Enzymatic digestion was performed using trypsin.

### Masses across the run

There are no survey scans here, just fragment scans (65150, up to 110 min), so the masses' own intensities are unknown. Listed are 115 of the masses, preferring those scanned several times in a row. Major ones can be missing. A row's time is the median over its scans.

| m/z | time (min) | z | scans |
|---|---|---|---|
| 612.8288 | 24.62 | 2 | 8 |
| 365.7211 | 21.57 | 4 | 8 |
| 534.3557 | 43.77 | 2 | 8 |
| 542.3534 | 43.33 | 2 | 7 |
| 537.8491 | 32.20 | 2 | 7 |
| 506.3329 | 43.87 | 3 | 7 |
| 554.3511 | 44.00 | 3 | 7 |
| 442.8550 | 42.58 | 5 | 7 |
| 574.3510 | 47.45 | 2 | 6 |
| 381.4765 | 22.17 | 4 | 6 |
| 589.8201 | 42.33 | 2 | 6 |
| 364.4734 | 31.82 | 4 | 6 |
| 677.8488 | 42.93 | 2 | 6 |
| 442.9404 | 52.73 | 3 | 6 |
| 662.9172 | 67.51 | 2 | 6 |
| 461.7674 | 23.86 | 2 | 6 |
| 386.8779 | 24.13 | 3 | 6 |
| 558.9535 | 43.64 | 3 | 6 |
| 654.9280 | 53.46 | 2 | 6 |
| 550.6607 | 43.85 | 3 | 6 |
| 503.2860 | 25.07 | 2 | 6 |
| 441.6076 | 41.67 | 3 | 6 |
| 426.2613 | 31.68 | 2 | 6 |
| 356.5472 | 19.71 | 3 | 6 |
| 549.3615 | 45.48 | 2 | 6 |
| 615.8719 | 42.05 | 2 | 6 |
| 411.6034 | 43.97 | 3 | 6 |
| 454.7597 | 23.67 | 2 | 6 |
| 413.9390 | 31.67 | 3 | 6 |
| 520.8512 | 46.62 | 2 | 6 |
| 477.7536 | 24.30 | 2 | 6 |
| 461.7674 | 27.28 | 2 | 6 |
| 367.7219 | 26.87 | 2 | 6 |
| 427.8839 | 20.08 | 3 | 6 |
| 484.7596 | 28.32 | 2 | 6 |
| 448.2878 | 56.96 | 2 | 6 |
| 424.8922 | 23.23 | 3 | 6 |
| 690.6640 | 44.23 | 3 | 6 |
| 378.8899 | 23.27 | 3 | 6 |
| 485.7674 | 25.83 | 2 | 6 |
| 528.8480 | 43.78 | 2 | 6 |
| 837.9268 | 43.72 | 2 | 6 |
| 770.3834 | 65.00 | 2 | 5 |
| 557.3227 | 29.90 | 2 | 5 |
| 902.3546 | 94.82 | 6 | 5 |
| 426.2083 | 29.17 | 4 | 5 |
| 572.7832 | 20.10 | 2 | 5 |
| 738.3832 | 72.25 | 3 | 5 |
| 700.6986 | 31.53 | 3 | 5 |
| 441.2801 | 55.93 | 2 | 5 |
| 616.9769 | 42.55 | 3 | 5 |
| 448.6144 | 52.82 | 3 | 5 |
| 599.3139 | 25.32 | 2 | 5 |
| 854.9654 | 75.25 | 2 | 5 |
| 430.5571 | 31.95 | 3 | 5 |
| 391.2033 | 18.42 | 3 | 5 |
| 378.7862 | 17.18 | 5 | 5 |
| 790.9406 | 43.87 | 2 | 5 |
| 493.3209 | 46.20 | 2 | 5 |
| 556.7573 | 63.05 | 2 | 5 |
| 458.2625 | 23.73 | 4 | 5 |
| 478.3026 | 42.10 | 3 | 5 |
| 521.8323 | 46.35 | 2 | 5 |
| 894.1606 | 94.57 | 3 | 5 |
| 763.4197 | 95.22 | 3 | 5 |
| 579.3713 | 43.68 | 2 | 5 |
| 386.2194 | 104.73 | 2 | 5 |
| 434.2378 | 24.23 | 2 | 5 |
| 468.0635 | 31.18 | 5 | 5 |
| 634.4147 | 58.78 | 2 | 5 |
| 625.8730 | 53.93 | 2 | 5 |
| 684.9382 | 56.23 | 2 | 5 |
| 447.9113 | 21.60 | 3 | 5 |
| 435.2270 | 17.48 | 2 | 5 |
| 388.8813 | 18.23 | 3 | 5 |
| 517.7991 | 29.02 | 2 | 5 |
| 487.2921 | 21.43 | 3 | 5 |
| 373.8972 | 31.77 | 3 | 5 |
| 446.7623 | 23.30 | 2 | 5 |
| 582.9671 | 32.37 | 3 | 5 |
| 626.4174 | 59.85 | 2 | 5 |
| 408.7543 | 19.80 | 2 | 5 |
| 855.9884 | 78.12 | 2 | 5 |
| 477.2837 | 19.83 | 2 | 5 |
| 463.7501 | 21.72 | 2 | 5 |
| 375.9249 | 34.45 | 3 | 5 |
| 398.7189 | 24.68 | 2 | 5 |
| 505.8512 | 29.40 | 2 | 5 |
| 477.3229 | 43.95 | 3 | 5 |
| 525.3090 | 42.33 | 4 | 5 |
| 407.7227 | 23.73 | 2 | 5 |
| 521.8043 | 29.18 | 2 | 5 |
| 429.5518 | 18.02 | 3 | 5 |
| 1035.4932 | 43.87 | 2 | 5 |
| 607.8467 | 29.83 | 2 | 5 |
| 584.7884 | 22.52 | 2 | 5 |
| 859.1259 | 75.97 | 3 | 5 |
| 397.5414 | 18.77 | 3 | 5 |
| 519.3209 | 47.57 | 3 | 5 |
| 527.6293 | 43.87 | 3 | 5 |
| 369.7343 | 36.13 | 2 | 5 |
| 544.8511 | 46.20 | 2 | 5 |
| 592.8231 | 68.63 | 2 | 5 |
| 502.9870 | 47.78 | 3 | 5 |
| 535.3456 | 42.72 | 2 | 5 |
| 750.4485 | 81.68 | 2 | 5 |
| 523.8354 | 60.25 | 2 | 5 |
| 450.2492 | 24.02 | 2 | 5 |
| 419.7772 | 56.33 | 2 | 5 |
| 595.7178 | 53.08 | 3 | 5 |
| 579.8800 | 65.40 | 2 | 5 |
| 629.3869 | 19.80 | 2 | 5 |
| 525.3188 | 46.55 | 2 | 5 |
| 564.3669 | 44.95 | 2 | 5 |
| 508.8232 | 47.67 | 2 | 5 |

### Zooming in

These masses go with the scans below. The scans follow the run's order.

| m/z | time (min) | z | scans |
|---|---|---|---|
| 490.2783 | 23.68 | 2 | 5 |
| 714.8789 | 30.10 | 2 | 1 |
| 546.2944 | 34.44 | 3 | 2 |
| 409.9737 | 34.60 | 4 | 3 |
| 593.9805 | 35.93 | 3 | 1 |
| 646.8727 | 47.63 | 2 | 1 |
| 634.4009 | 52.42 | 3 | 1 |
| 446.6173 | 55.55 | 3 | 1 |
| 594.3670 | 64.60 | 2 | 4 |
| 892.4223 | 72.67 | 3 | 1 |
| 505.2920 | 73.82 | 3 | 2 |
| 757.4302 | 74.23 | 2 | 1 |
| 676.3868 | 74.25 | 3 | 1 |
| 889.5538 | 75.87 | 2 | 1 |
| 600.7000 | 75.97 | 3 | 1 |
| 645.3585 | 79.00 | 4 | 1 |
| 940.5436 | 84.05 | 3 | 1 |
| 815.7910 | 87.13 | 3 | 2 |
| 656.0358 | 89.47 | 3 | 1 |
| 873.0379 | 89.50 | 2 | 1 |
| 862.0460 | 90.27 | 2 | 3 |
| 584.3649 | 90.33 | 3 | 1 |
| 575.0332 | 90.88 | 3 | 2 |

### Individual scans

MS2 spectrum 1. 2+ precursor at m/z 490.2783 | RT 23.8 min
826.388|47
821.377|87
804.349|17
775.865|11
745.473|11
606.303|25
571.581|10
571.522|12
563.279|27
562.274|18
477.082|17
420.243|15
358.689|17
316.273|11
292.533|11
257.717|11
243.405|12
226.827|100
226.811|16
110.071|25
Peak annotations: -
Proposed peptide: no peptide assigned

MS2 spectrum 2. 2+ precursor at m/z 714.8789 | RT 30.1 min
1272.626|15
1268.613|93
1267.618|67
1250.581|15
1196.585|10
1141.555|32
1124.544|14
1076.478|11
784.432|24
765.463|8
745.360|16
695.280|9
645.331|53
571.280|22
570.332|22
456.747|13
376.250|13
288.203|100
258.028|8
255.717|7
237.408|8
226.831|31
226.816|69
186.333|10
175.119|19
Peak annotations: 175.119 y1 +R, 288.203 y2 +I, 645.331 y5 +QND, 376.250 b1 +[TMTpro]-A, 570.332 b3 +GH, 784.432 b5 +VD, 456.747 b6 2+ +Q, 1141.555 b8 +ND, 571.280 b8 2+
Proposed peptide: [TMTpro]-AGHVDQNDIR [high, 99%]

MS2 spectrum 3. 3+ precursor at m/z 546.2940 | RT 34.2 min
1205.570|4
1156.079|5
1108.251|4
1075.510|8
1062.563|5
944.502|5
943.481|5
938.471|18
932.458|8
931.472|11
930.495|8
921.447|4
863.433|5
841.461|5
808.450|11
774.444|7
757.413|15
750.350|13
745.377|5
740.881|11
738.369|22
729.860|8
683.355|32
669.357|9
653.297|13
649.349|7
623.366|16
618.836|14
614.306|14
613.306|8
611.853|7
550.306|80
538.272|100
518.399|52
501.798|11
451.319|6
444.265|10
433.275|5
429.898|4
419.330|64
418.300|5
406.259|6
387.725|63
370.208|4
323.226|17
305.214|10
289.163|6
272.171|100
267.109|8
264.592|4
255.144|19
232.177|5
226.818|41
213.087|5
Peak annotations: 272.171 y2 +PR, 538.272 y4 +HE, 653.297 y5 +N[Deamidated], 750.350 y6 +P, 863.433 y7 +L, 1075.510 y9 +PD, 406.259 b1 +[TMTpro]-T, 774.444 b4 +RPD, 387.725 b4 2+, 444.265 b5 2+ +L, 550.306 b7 2+ +PN[Deamidated], 618.836 b8 2+ +H, 683.355 b9 2+ +E, 255.144 y2-NH3, 757.413 b4-NH3, 213.087 internal PD, 267.109 internal HE, 305.214 intact tag
Proposed peptide: [TMTpro]-TRPDLPN[Deamidated]HEPR [high, 99%]

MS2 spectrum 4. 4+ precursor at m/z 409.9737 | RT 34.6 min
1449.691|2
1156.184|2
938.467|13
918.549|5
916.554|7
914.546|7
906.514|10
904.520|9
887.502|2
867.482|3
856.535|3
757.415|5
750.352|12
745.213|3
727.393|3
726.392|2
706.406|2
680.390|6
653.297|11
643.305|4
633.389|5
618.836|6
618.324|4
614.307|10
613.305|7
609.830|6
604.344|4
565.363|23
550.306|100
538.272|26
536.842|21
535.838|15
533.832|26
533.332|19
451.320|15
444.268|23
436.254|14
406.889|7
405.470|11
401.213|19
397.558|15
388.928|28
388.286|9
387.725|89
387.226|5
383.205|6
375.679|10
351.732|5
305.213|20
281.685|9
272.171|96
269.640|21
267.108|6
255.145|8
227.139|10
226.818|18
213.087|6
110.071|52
Same neutral mass as scan 3, at another charge and at about the same time. The peaks in common include scan 3's b4 2+, b5 2+, b7 2+, b8 2+, y2, y4, y5 and y6.
Peak annotations: 272.171 y2 +PR, 401.213 y3 +E, 538.272 y4 +H, 269.640 y4 2+, 653.297 y5 +N[Deamidated], 750.352 y6 +P, 375.679 y6 2+, 281.685 b2 2+ +[TMTpro]-TR, 387.725 b4 2+ +PD, 444.268 b5 2+ +L, 550.306 b7 2+ +PN[Deamidated], 618.836 b8 2+ +H, 255.145 y2-NH3, 383.205 y3-H2O, 757.415 b4-NH3, 609.830 b8-H2O 2+, 405.470 parent-H2O 4+, 213.087 internal PD, 267.108 internal HE, 110.071 immonium H, 305.213 intact tag
Proposed peptide: [TMTpro]-TRPDLPN[Deamidated]HEPR [high, 99%]

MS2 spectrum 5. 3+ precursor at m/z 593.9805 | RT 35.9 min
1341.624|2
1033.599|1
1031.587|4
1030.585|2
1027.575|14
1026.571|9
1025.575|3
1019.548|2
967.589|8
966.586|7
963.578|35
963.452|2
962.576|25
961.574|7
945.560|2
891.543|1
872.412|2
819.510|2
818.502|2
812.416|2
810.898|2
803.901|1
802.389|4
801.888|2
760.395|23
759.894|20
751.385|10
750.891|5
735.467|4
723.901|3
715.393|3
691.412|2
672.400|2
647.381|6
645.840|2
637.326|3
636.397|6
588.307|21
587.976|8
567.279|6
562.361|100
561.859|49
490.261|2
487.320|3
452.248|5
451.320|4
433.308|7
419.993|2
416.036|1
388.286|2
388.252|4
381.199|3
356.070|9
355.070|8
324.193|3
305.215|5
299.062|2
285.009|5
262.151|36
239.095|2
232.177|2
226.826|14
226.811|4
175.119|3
Peak annotations: 175.119 y1 +R, 262.151 y2 +S, 490.261 y4 +LD, 381.199 y6 2+ +RD, 567.279 y10 2+, 647.381 b3 +[TMTpro]-RAD, 324.193 b3 2+, 1019.548 b7, 645.840 b9 2+ +RD, 759.894 b11 2+ +LD, 637.326 b9-NH3 2+, 750.891 b11-H2O 2+, 751.385 b11-NH3 2+, 587.976 parent-H2O 3+, 588.307 parent-NH3 3+, 305.215 intact tag, 760.395 b11 2+ 13C
Proposed peptide: [TMTpro]-RADGSLDRDLDSR [fairly high, 90%]

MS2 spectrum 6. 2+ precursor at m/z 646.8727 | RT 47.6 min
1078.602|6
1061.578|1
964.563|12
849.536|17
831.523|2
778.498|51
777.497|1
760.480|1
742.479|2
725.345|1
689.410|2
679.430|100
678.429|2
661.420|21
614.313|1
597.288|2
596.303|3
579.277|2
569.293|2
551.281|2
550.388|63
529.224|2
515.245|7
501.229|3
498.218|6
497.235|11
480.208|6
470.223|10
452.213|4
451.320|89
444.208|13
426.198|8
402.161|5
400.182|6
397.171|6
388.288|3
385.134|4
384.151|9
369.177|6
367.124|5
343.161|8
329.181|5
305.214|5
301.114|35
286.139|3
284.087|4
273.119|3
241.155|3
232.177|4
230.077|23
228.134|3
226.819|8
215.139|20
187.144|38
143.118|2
Peak annotations: 451.320 y1 +K[TMTpro], 550.388 y2 +V, 679.430 y3 +E, 778.498 y4 +V, 849.536 y5 +A, 964.563 y6 +D, 1078.602 y7 +N, 215.139 b2 +TL, 329.181 b3 +N, 444.208 b4 +D, 515.245 b5 +A, 614.313 b6 +V, 661.420 y3-H2O, 831.523 y5-H2O, 1061.578 y7-NH3, 426.198 b4-H2O, 497.235 b5-H2O, 498.218 b5-NH3, 596.303 b6-H2O, 597.288 b6-NH3, 725.345 b7-H2O, 187.144 a2, 228.134 internal LN, 230.077 internal ND, 286.139 internal DAV, 301.114 internal NDA, 343.161 internal LND, 400.182 internal NDAV, 305.214 intact tag
Proposed peptide: TLNDAVEVK[TMTpro] [high, 99%]

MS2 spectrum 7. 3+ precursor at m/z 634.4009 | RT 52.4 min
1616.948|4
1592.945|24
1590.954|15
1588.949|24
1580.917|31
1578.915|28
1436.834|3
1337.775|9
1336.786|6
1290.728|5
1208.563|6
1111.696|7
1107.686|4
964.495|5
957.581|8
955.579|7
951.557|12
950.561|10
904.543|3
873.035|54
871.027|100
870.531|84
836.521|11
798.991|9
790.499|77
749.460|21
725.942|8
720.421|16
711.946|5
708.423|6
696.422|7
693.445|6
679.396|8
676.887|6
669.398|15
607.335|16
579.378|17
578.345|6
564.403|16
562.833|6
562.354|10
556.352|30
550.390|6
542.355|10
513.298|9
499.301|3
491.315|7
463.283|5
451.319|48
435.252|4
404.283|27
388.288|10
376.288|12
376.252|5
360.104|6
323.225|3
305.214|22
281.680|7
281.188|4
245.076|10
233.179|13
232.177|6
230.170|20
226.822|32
Peak annotations: 451.319 y1 +K[TMTpro], 564.403 y2 +L, 693.445 y3 +E, 790.499 y4 +P, 749.460 y8 2+, 404.283 b1 +[TMTpro]-V, 491.315 b2 +S, 578.345 b3 +S, 679.396 b4 +T, 1111.696 b5 +K[TMTpro], 556.352 b5 2+, 669.398 b7 2+ +PE, 725.942 b8 2+ +L, 376.288 a1, 708.423 internal SSTK[TMTpro], 305.214 intact tag
Proposed peptide: [TMTpro]-VSSTK[TMTpro]PELK[TMTpro] [high, 99%]

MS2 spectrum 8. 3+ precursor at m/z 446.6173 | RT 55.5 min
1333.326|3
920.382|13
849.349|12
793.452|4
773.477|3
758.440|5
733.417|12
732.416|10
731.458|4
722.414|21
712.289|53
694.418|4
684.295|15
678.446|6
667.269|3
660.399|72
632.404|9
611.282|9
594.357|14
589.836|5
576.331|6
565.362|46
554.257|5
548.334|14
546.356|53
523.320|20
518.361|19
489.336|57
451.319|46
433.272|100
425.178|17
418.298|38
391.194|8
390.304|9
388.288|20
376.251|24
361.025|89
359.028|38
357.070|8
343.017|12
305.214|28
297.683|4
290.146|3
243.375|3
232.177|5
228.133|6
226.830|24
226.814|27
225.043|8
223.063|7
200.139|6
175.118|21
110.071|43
Peak annotations: 451.319 y1 +K[TMTpro], 565.362 y2 +N, 678.446 y3 +L, 376.251 b1 +[TMTpro]-A, 433.272 b2 +G, 546.356 b3 +I, 660.399 b4 +N, 773.477 b5 +L, 548.334 y2-NH3, 518.361 a3, 632.404 a4, 305.214 intact tag
Proposed peptide: [TMTpro]-AGINLNK[TMTpro] [fairly high, 90%] / [TMTpro]-AGININK[TMTpro] [very low, 5%]

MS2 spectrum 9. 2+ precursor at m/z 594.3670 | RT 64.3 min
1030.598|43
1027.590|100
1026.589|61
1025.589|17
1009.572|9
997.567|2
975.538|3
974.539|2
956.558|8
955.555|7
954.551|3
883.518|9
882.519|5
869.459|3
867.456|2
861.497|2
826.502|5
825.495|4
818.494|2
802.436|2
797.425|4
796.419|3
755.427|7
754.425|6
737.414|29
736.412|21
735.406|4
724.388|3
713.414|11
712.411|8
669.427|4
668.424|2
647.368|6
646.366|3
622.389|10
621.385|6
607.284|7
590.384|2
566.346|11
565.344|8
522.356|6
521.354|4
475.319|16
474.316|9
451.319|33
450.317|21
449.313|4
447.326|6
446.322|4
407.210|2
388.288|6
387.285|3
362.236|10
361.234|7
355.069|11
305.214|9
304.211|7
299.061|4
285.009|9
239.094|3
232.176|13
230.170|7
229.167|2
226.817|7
Peak annotations: -
Proposed peptide: unknown

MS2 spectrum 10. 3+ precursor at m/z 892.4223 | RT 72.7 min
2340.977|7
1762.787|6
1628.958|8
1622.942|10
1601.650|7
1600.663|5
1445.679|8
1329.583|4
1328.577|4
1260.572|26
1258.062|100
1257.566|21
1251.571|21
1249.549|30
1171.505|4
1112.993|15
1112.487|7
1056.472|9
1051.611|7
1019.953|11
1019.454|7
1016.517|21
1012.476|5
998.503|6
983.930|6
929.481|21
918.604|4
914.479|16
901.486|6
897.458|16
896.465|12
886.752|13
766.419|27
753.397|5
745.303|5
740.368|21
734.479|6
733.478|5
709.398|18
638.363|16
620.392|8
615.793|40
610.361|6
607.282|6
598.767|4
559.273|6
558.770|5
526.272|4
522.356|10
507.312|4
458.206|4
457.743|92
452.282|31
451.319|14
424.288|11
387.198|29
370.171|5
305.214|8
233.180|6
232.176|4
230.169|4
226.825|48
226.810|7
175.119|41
Peak annotations: 175.119 y1 +R, 387.198 y3 +PD, 914.479 y9, 457.743 y9 2+, 558.770 y11 2+ +SD, 615.793 y12 2+ +N, 983.930 y18 2+, 1019.454 y19 2+ +A, 1112.487 y20 2+ +W, 452.282 b1 +[TMTpro]-F, 638.363 b2 +W, 709.398 b3 +A, 766.419 b4 +G, 929.481 b5 +Y, 1016.517 b6 +S, 1445.679 b9 +WQD, 370.171 y3-NH3, 526.272 y4-NH3, 753.397 y7-NH3, 896.465 y9-H2O, 897.458 y9-NH3, 1012.476 y10-NH3, 607.282 y12-NH3 2+, 1328.577 y13-NH3, 998.503 b6-H2O, 424.288 a1, 610.361 a2, 901.486 a5, 886.752 parent-NH3 3+, 305.214 intact tag, 559.273 y11 2+ 13C, 1019.953 y19 2+ 13C, 1112.993 y20 2+ 13C, 1329.583 y13-NH3 13C
Proposed peptide: [TMTpro]-FWAGYSWQDNSDGSGAVRPDR [high, 99%]

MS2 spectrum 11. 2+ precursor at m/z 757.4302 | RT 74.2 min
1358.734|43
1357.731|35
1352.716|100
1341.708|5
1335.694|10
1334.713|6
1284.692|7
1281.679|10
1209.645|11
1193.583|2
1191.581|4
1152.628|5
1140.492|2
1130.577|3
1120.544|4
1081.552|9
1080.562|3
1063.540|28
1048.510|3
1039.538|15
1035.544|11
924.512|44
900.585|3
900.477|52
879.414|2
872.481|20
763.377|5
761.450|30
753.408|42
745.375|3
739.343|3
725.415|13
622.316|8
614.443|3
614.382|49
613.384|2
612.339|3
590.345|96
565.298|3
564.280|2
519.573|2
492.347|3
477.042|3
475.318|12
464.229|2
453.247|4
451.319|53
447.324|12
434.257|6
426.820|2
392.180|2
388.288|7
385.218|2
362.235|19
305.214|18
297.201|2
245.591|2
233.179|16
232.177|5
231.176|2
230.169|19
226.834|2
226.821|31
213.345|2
Peak annotations: 451.319 y1 +K[TMTpro], 614.382 y2 +Y, 761.450 y3 +F, 924.512 y4 +Y, 1039.538 y5 +D, 1152.628 y6 +L, 362.235 b1 +[TMTpro]-G, 475.318 b2 +L, 590.345 b3 +D, 753.408 b4 +Y, 900.477 b5 +F, 1063.540 b6 +Y, 447.324 a2, 725.415 a4, 872.481 a5, 1035.544 a6, 392.180 internal LDY, 305.214 intact tag
Proposed peptide: [TMTpro]-GLDYFYK[TMTpro] [high, 99%]

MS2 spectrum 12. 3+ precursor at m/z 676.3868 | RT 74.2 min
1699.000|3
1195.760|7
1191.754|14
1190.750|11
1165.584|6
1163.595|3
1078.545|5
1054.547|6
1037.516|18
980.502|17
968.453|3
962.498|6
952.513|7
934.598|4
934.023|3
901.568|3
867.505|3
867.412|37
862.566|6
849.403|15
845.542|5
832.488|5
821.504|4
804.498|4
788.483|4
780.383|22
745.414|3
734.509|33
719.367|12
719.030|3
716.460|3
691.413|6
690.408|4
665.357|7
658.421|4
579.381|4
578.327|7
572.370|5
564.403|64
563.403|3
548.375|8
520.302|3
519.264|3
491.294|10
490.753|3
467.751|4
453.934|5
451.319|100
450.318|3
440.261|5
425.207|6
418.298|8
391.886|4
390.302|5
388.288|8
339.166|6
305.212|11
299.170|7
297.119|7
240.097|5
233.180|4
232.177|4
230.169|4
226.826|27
Peak annotations: 451.319 y1 +K[TMTpro], 564.403 y2 +L, 734.509 y4 +GL, 862.566 y5 +Q, 491.294 b1 +[TMTpro]-W, 578.327 b2 +S, 665.357 b3 +S, 780.383 b4 +D, 867.412 b5 +S, 980.502 b6 +L, 1037.516 b7 +G, 1165.584 b8 +Q, 845.542 y5-NH3, 849.403 b5-H2O, 299.170 internal LGQ, 305.212 intact tag
Proposed peptide: [TMTpro]-WSSDSLGQQGLLK[TMTpro] [high, 99%]

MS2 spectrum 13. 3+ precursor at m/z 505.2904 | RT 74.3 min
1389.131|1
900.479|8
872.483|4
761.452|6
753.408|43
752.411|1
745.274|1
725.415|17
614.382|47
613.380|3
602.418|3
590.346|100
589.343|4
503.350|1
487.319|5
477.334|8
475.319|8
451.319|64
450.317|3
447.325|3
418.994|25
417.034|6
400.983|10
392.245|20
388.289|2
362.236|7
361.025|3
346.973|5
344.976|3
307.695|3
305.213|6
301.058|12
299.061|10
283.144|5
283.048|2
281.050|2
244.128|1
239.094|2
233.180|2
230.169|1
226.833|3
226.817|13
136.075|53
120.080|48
The same neutral mass as scan 11, in a different charge state and at about the same time. Recurring here: that scan's b1, b2, b3, b4, b5, y1, y2 and y3.
Peak annotations: 451.319 y1 +K[TMTpro], 614.382 y2 +Y, 307.695 y2 2+, 761.452 y3 +F, 362.236 b1 +[TMTpro]-G, 475.319 b2 +L, 590.346 b3 +D, 753.408 b4 +Y, 900.479 b5 +F, 447.325 a2, 725.415 a4, 872.483 a5, 120.080 immonium F, 136.075 immonium Y, 305.213 intact tag
Proposed peptide: [TMTpro]-GLDYFYK[TMTpro] [high, 99%]

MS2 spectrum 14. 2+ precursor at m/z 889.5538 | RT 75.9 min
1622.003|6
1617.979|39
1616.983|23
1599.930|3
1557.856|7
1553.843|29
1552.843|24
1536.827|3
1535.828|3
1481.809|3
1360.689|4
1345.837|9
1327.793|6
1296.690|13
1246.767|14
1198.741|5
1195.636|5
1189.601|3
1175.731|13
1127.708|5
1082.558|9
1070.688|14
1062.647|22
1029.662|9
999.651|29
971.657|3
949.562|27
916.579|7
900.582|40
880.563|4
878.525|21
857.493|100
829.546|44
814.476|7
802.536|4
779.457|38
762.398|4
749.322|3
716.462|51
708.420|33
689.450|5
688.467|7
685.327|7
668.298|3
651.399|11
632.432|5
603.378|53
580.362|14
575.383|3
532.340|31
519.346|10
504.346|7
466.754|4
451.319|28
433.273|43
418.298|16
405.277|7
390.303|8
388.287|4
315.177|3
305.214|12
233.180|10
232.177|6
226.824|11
Peak annotations: 451.319 y1 +K[TMTpro], 580.362 y2 +E, 651.399 y3 +A, 708.420 y4 +G, 779.457 y5 +A, 878.525 y6 +V, 949.562 y7 +A, 1062.647 y8 +L, 1175.731 y9 +I, 1246.767 y10 +A, 1345.837 y11 +V, 433.273 b1 +[TMTpro]-Q, 532.340 b2 +V, 603.378 b3 +A, 716.462 b4 +I, 829.546 b5 +L, 900.582 b6 +A, 999.651 b7 +V, 1070.688 b8 +A, 1127.708 b9 +G, 1198.741 b10 +A, 1327.793 b11 +E, 405.277 a1, 504.346 a2, 575.383 a3, 688.467 a4, 971.657 a7, 305.214 intact tag
Proposed peptide: [TMTpro]-QVAILAVAGAEK[TMTpro] [high, 99%]
Likely also present: [TMTpro]-ITIGLNLPSGEM[Oxidation]GR (2+), giving 519.346 b2, 632.432 b3, 689.450 b4, 749.322 y7, 802.536 b5, 916.579 b6, 1029.662 b7, 1360.689 y13

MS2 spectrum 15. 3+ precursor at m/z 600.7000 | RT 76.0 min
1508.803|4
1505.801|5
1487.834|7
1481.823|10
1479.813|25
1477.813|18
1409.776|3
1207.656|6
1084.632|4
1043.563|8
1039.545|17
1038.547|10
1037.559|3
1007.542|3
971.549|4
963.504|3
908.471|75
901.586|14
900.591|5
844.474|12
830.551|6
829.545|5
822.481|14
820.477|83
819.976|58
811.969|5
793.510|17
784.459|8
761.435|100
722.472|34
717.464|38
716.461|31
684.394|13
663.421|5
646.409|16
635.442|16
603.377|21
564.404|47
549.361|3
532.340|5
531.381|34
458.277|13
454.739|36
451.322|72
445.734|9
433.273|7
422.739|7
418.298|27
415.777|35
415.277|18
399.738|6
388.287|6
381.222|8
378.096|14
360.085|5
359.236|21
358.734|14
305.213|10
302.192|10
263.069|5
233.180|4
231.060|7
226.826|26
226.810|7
Peak annotations: 451.322 y1 +K[TMTpro], 971.549 y7, 1084.632 y8 +L, 433.273 b1 +[TMTpro]-Q, 532.340 b2 +V, 603.377 b3 +A, 716.461 b4 +I, 829.545 b5 +L, 900.591 b6 +A, 305.213 intact tag
Proposed peptide: [TMTpro]-QVAILAVAGAEK[TMTpro] with a sodium ion in place of a proton (+21.982 Da); the site is not settled [low, 40%]

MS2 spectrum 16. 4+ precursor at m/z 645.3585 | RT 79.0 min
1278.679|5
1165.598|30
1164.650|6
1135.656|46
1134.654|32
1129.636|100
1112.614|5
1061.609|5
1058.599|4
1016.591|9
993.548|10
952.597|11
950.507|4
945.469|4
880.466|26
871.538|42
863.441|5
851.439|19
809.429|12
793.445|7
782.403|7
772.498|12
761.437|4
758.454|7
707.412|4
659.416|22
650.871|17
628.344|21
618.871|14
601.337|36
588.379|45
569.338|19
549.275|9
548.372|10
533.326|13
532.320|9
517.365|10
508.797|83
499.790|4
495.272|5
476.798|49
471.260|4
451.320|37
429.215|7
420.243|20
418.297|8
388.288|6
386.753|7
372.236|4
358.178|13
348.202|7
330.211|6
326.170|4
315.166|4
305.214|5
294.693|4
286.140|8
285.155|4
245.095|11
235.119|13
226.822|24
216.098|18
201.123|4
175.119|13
Peak annotations: 451.320 y1 +K[TMTpro], 588.379 y2 +H, 294.693 y2 2+, 659.416 y3 +A, 330.211 y3 2+, 772.498 y4 +L, 386.753 y4 2+, 1016.591 y6 +PM[Oxidation], 508.797 y6 2+, 601.337 y8 2+ +GQ, 650.871 y9 2+ +V, 707.412 y10 2+ +I, 216.098 b2 +TN, 315.166 b3 +V, 549.275 b5 +PH, 809.429 b7 +IF, 880.466 b8 +A, 993.548 b9 +I, 1165.598 b11 +GD, 1278.679 b12 +I, 476.798 y6-CH4SO 2+, 569.338 y8-CH4SO 2+, 618.871 y9-CH4SO 2+, 863.441 b8-NH3, 235.119 internal PH, 245.095 internal PM[Oxidation], 285.155 internal VGQ, 286.140 internal IGD, 348.202 internal PHI, 358.178 internal PM[Oxidation]L, 429.215 internal PM[Oxidation]LA, 495.272 internal PHIF, 305.214 intact tag
Proposed peptide: TNVPHIFAIGDIVGQPM[Oxidation]LAHK[TMTpro] [fairly high, 90%] / TNVPHIFAIGDIVGQP[Oxidation]MLAHK[TMTpro] [very low, 5%]

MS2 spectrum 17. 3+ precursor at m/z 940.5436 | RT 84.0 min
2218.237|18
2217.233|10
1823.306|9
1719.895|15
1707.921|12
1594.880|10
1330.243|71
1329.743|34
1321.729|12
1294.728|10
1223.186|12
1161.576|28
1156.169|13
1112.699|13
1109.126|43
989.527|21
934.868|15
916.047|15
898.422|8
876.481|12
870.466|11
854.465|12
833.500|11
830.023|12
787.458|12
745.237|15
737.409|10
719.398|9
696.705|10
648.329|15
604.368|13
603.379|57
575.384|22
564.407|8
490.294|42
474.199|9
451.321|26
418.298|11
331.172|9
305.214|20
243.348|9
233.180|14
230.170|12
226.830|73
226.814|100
Peak annotations: 648.329 y6, 989.527 y9 +VIQ[Deamidated], 1161.576 y11 +GD, 1707.921 y13 +NK[TMTpro], 854.465 y13 2+, 2217.233 y18, 1109.126 y18 2+, 490.294 b2 +[TMTpro]-AN, 603.379 b3 +I, 787.458 b5 +PS, 1112.699 b8 +ILV, 830.023 b10 2+ +NK[TMTpro], 916.047 b12 2+ +GD, 331.172 y3-H2O, 575.384 a3, 934.868 parent-NH3 3+, 719.398 internal NK[TMTpro]GD, 305.214 intact tag, 2218.237 y18 13C
Proposed peptide: [TMTpro]-ANIPSILVNK[TMTpro]GDVIQ[Deamidated]VAESSR [medium, 80%]

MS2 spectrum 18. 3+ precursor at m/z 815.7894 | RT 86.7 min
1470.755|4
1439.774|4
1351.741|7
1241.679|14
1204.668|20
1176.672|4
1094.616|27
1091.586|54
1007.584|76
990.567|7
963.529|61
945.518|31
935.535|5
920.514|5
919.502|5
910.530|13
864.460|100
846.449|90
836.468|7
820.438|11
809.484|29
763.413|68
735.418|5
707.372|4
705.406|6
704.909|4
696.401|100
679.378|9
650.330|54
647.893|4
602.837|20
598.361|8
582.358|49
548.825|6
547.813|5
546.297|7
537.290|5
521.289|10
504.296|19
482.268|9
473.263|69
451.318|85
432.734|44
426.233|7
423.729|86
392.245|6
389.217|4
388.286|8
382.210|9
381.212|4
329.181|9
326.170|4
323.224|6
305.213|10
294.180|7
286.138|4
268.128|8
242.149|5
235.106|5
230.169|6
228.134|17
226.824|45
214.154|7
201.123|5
Peak annotations: 451.318 y1 +K[TMTpro], 582.358 y2 +M, 696.401 y3 +N, 809.484 y4 +I, 910.530 y5 +T, 1007.584 y6 +P, 504.296 y6 2+, 1094.616 y7 +S, 547.813 y7 2+, 1241.679 y8 +F, 392.245 b1 +[TMTpro]-S, 521.289 b2 +E, 650.330 b3 +E, 763.413 b4 +L, 864.460 b5 +T, 963.529 b6 +V, 1091.586 b7 +Q, 1204.668 b8 +L, 1351.741 b9 +F, 679.378 y3-NH3, 990.567 y6-NH3, 846.449 b5-H2O, 945.518 b6-H2O, 735.418 a4, 836.468 a5, 935.535 a6, 1176.672 a8, 201.123 internal TV, 214.154 internal QL-CO, 228.134 internal VQ, 235.106 internal FS, 242.149 internal QL, 268.128 internal SPT-H2O, 286.138 internal SPT, 329.181 internal TVQ, 389.217 internal QLF, 426.233 internal PTIN, 305.213 intact tag
Proposed peptide: [TMTpro]-SEELTVQLFSPTINMK[TMTpro] [high, 99%]

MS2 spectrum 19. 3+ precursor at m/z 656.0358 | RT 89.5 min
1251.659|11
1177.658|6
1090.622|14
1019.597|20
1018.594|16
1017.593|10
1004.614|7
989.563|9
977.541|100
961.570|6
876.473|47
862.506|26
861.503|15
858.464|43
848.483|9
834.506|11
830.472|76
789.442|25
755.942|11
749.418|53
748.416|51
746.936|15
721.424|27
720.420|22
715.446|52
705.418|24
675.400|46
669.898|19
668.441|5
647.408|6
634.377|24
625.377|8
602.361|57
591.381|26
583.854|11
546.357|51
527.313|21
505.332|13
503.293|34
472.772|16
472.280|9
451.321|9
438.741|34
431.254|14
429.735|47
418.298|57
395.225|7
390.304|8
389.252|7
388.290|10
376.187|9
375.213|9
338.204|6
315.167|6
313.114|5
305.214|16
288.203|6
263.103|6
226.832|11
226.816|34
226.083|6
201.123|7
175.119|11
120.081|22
Peak annotations: 175.119 y1 +R, 288.203 y2 +I, 389.252 y3 +T, 503.293 y4 +N, 602.361 y5 +V, 715.446 y6 +I, 830.472 y7 +D, 977.541 y8 +F, 1090.622 y9 +L, 1177.658 y10 +S, 418.298 b1 +[TMTpro]-L, 546.357 b2 +Q, 675.400 b3 +E, 789.442 b4 +N, 876.473 b5 +S, 989.563 b6 +L, 1251.659 b8 +FD, 858.464 b5-H2O, 390.304 a1, 647.408 a3, 848.483 a5, 201.123 internal SL, 263.103 internal FD, 315.167 internal NSL, 376.187 internal LFD, 120.081 immonium F, 305.214 intact tag
Proposed peptide: [TMTpro]-LQENSLFDIVNTIR [high, 99%]

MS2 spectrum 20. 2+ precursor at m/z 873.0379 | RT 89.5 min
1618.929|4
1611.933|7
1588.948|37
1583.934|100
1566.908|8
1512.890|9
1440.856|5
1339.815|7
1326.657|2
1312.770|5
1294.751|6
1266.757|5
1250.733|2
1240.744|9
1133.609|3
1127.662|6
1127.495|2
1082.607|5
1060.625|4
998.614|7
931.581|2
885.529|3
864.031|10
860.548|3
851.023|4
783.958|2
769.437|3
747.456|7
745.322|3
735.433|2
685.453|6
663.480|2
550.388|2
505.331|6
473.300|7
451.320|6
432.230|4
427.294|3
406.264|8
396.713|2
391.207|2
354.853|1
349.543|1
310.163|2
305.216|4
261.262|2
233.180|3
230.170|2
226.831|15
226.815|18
Peak annotations: 451.320 y1 +K[TMTpro], 550.388 y2 +V, 663.480 y3 +L, 885.529 y5 +AE[Cation:Na], 998.614 y6 +I, 1127.662 y7 +E, 1240.744 y8 +L, 1339.815 y9 +V, 406.264 b1 +[TMTpro]-T, 505.331 b2 +V, 747.456 b4 +LE, 860.548 b5 +I, 931.581 b6 +A, 1082.607 b7 +E[Cation:Na], 1294.751 b9 +LV, 1266.757 a9, 864.031 parent-H2O 2+, 305.216 intact tag
Proposed peptide: [TMTpro]-TVLEIAELVK[TMTpro], carrying a sodium ion in place of a proton (+21.982 Da) at an undetermined site [fairly high, 90%]

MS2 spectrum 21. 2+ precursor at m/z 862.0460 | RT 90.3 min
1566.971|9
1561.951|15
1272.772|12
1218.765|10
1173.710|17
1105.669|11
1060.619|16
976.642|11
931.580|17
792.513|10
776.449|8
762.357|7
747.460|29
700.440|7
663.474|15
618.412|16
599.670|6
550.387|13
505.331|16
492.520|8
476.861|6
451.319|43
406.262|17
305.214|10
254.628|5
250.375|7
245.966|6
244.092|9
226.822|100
Against scan 20, the neutral mass is about 21.98 Da lighter. Recurring here: scan 20's b1, b2, b4, b6, y1, y2 and y3. Moved by the same mass: that scan's b7 to 1060.619, b9 to 1272.772, y6 to 976.642, y7 to 1105.669, y8 to 1218.765.
Peak annotations: 451.319 y1 +K[TMTpro], 550.387 y2 +V, 663.474 y3 +L, 792.513 y4 +E, 976.642 y6 +IA, 1105.669 y7 +E, 1218.765 y8 +L, 406.262 b1 +[TMTpro]-T, 505.331 b2 +V, 618.412 b3 +L, 747.460 b4 +E, 931.580 b6 +IA, 1060.619 b7 +E, 1173.710 b8 +L, 1272.772 b9 +V, 305.214 intact tag
Proposed peptide: [TMTpro]-TVLEIAELVK[TMTpro] [high, 99%]

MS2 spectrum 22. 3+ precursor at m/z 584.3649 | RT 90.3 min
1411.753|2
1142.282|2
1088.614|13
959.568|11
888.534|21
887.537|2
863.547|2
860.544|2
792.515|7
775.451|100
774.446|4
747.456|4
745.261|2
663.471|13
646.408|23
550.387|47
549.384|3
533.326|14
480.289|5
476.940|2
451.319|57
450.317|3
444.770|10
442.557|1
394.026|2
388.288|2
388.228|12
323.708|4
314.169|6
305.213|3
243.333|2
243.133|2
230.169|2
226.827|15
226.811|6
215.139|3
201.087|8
Relative to scan 21, this peptide measures about 28.00 Da heavier. Shared peaks include scan 21's y1, y2, y3 and y4. Moved by the same mass: that scan's b2 to 533.326, b3 to 646.408, b4 to 775.451, b6 to 959.568, b7 to 1088.614.
Peak annotations: 451.319 y1 +K[TMTpro], 550.387 y2 +V, 663.471 y3 +L, 792.515 y4 +E, 863.547 y5 +A, 533.326 b2 +[TMTpro]-T[Formyl]V, 646.408 b3 +L, 775.451 b4 +E, 888.534 b5 +I, 959.568 b6 +A, 1088.614 b7 +E, 747.456 a4, 860.544 a5, 201.087 internal AE, 215.139 internal LE-CO, 243.133 internal LE, 314.169 internal EIA, 305.213 intact tag
Proposed peptide: [TMTpro]-T[Formyl]VLEIAELVK[TMTpro] [fairly high, 90%]

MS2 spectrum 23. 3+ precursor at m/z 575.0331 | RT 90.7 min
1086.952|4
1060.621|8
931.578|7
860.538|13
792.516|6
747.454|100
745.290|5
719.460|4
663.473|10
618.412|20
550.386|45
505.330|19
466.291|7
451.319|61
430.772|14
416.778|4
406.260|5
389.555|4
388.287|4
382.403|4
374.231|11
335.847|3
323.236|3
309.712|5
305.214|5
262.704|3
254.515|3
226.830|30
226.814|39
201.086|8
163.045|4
Same neutral mass as scan 21, in a different charge state and at about the same time. The peaks in common include that scan's b3, b4, b6, b7, y1, y2, y3 and y4.
Peak annotations: 451.319 y1 +K[TMTpro], 550.386 y2 +V, 663.473 y3 +L, 792.516 y4 +E, 406.260 b1 +[TMTpro]-T, 505.330 b2 +V, 618.412 b3 +L, 747.454 b4 +E, 860.538 b5 +I, 931.578 b6 +A, 1060.621 b7 +E, 719.460 a4, 201.086 internal AE, 305.214 intact tag
Proposed peptide: [TMTpro]-TVLEIAELVK[TMTpro] [high, 99%]

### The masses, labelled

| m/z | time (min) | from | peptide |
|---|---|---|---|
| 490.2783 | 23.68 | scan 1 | unlabelled |
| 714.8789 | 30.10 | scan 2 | [TMTpro]-AGHVDQNDIR |
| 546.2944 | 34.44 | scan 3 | [TMTpro]-TRPDLPN[Deamidated]HEPR |
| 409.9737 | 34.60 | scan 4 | [TMTpro]-TRPDLPN[Deamidated]HEPR |
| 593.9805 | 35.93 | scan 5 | [TMTpro]-RADGSLDRDLDSR |
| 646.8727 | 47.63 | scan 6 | TLNDAVEVK[TMTpro] |
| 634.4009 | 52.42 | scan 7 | [TMTpro]-VSSTK[TMTpro]PELK[TMTpro] |
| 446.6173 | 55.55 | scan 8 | [TMTpro]-AGINLNK[TMTpro] |
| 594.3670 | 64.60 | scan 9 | unlabelled |
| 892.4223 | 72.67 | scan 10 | [TMTpro]-FWAGYSWQDNSDGSGAVRPDR |
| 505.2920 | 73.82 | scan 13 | [TMTpro]-GLDYFYK[TMTpro] |
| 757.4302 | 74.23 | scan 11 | [TMTpro]-GLDYFYK[TMTpro] |
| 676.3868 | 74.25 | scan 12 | [TMTpro]-WSSDSLGQQGLLK[TMTpro] |
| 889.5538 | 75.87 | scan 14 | [TMTpro]-QVAILAVAGAEK[TMTpro] |
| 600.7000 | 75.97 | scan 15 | [TMTpro]-QVAILAVAGAEK[TMTpro] with a sodium ion in place of a proton (+21.982 Da) (unlocalised) (only a guess) |
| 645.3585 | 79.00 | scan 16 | TNVPHIFAIGDIVGQPM[Oxidation]LAHK[TMTpro] (site uncertain) |
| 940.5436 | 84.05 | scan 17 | [TMTpro]-ANIPSILVNK[TMTpro]GDVIQ[Deamidated]VAESSR (uncertain) |
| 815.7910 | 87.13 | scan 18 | [TMTpro]-SEELTVQLFSPTINMK[TMTpro] |
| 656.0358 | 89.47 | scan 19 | [TMTpro]-LQENSLFDIVNTIR |
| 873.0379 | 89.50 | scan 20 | [TMTpro]-TVLEIAELVK[TMTpro] with a sodium ion in place of a proton (+21.982 Da); the site is not settled |
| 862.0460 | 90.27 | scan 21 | [TMTpro]-TVLEIAELVK[TMTpro] |
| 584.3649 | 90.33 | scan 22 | [TMTpro]-T[Formyl]VLEIAELVK[TMTpro] |
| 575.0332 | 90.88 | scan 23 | [TMTpro]-TVLEIAELVK[TMTpro] |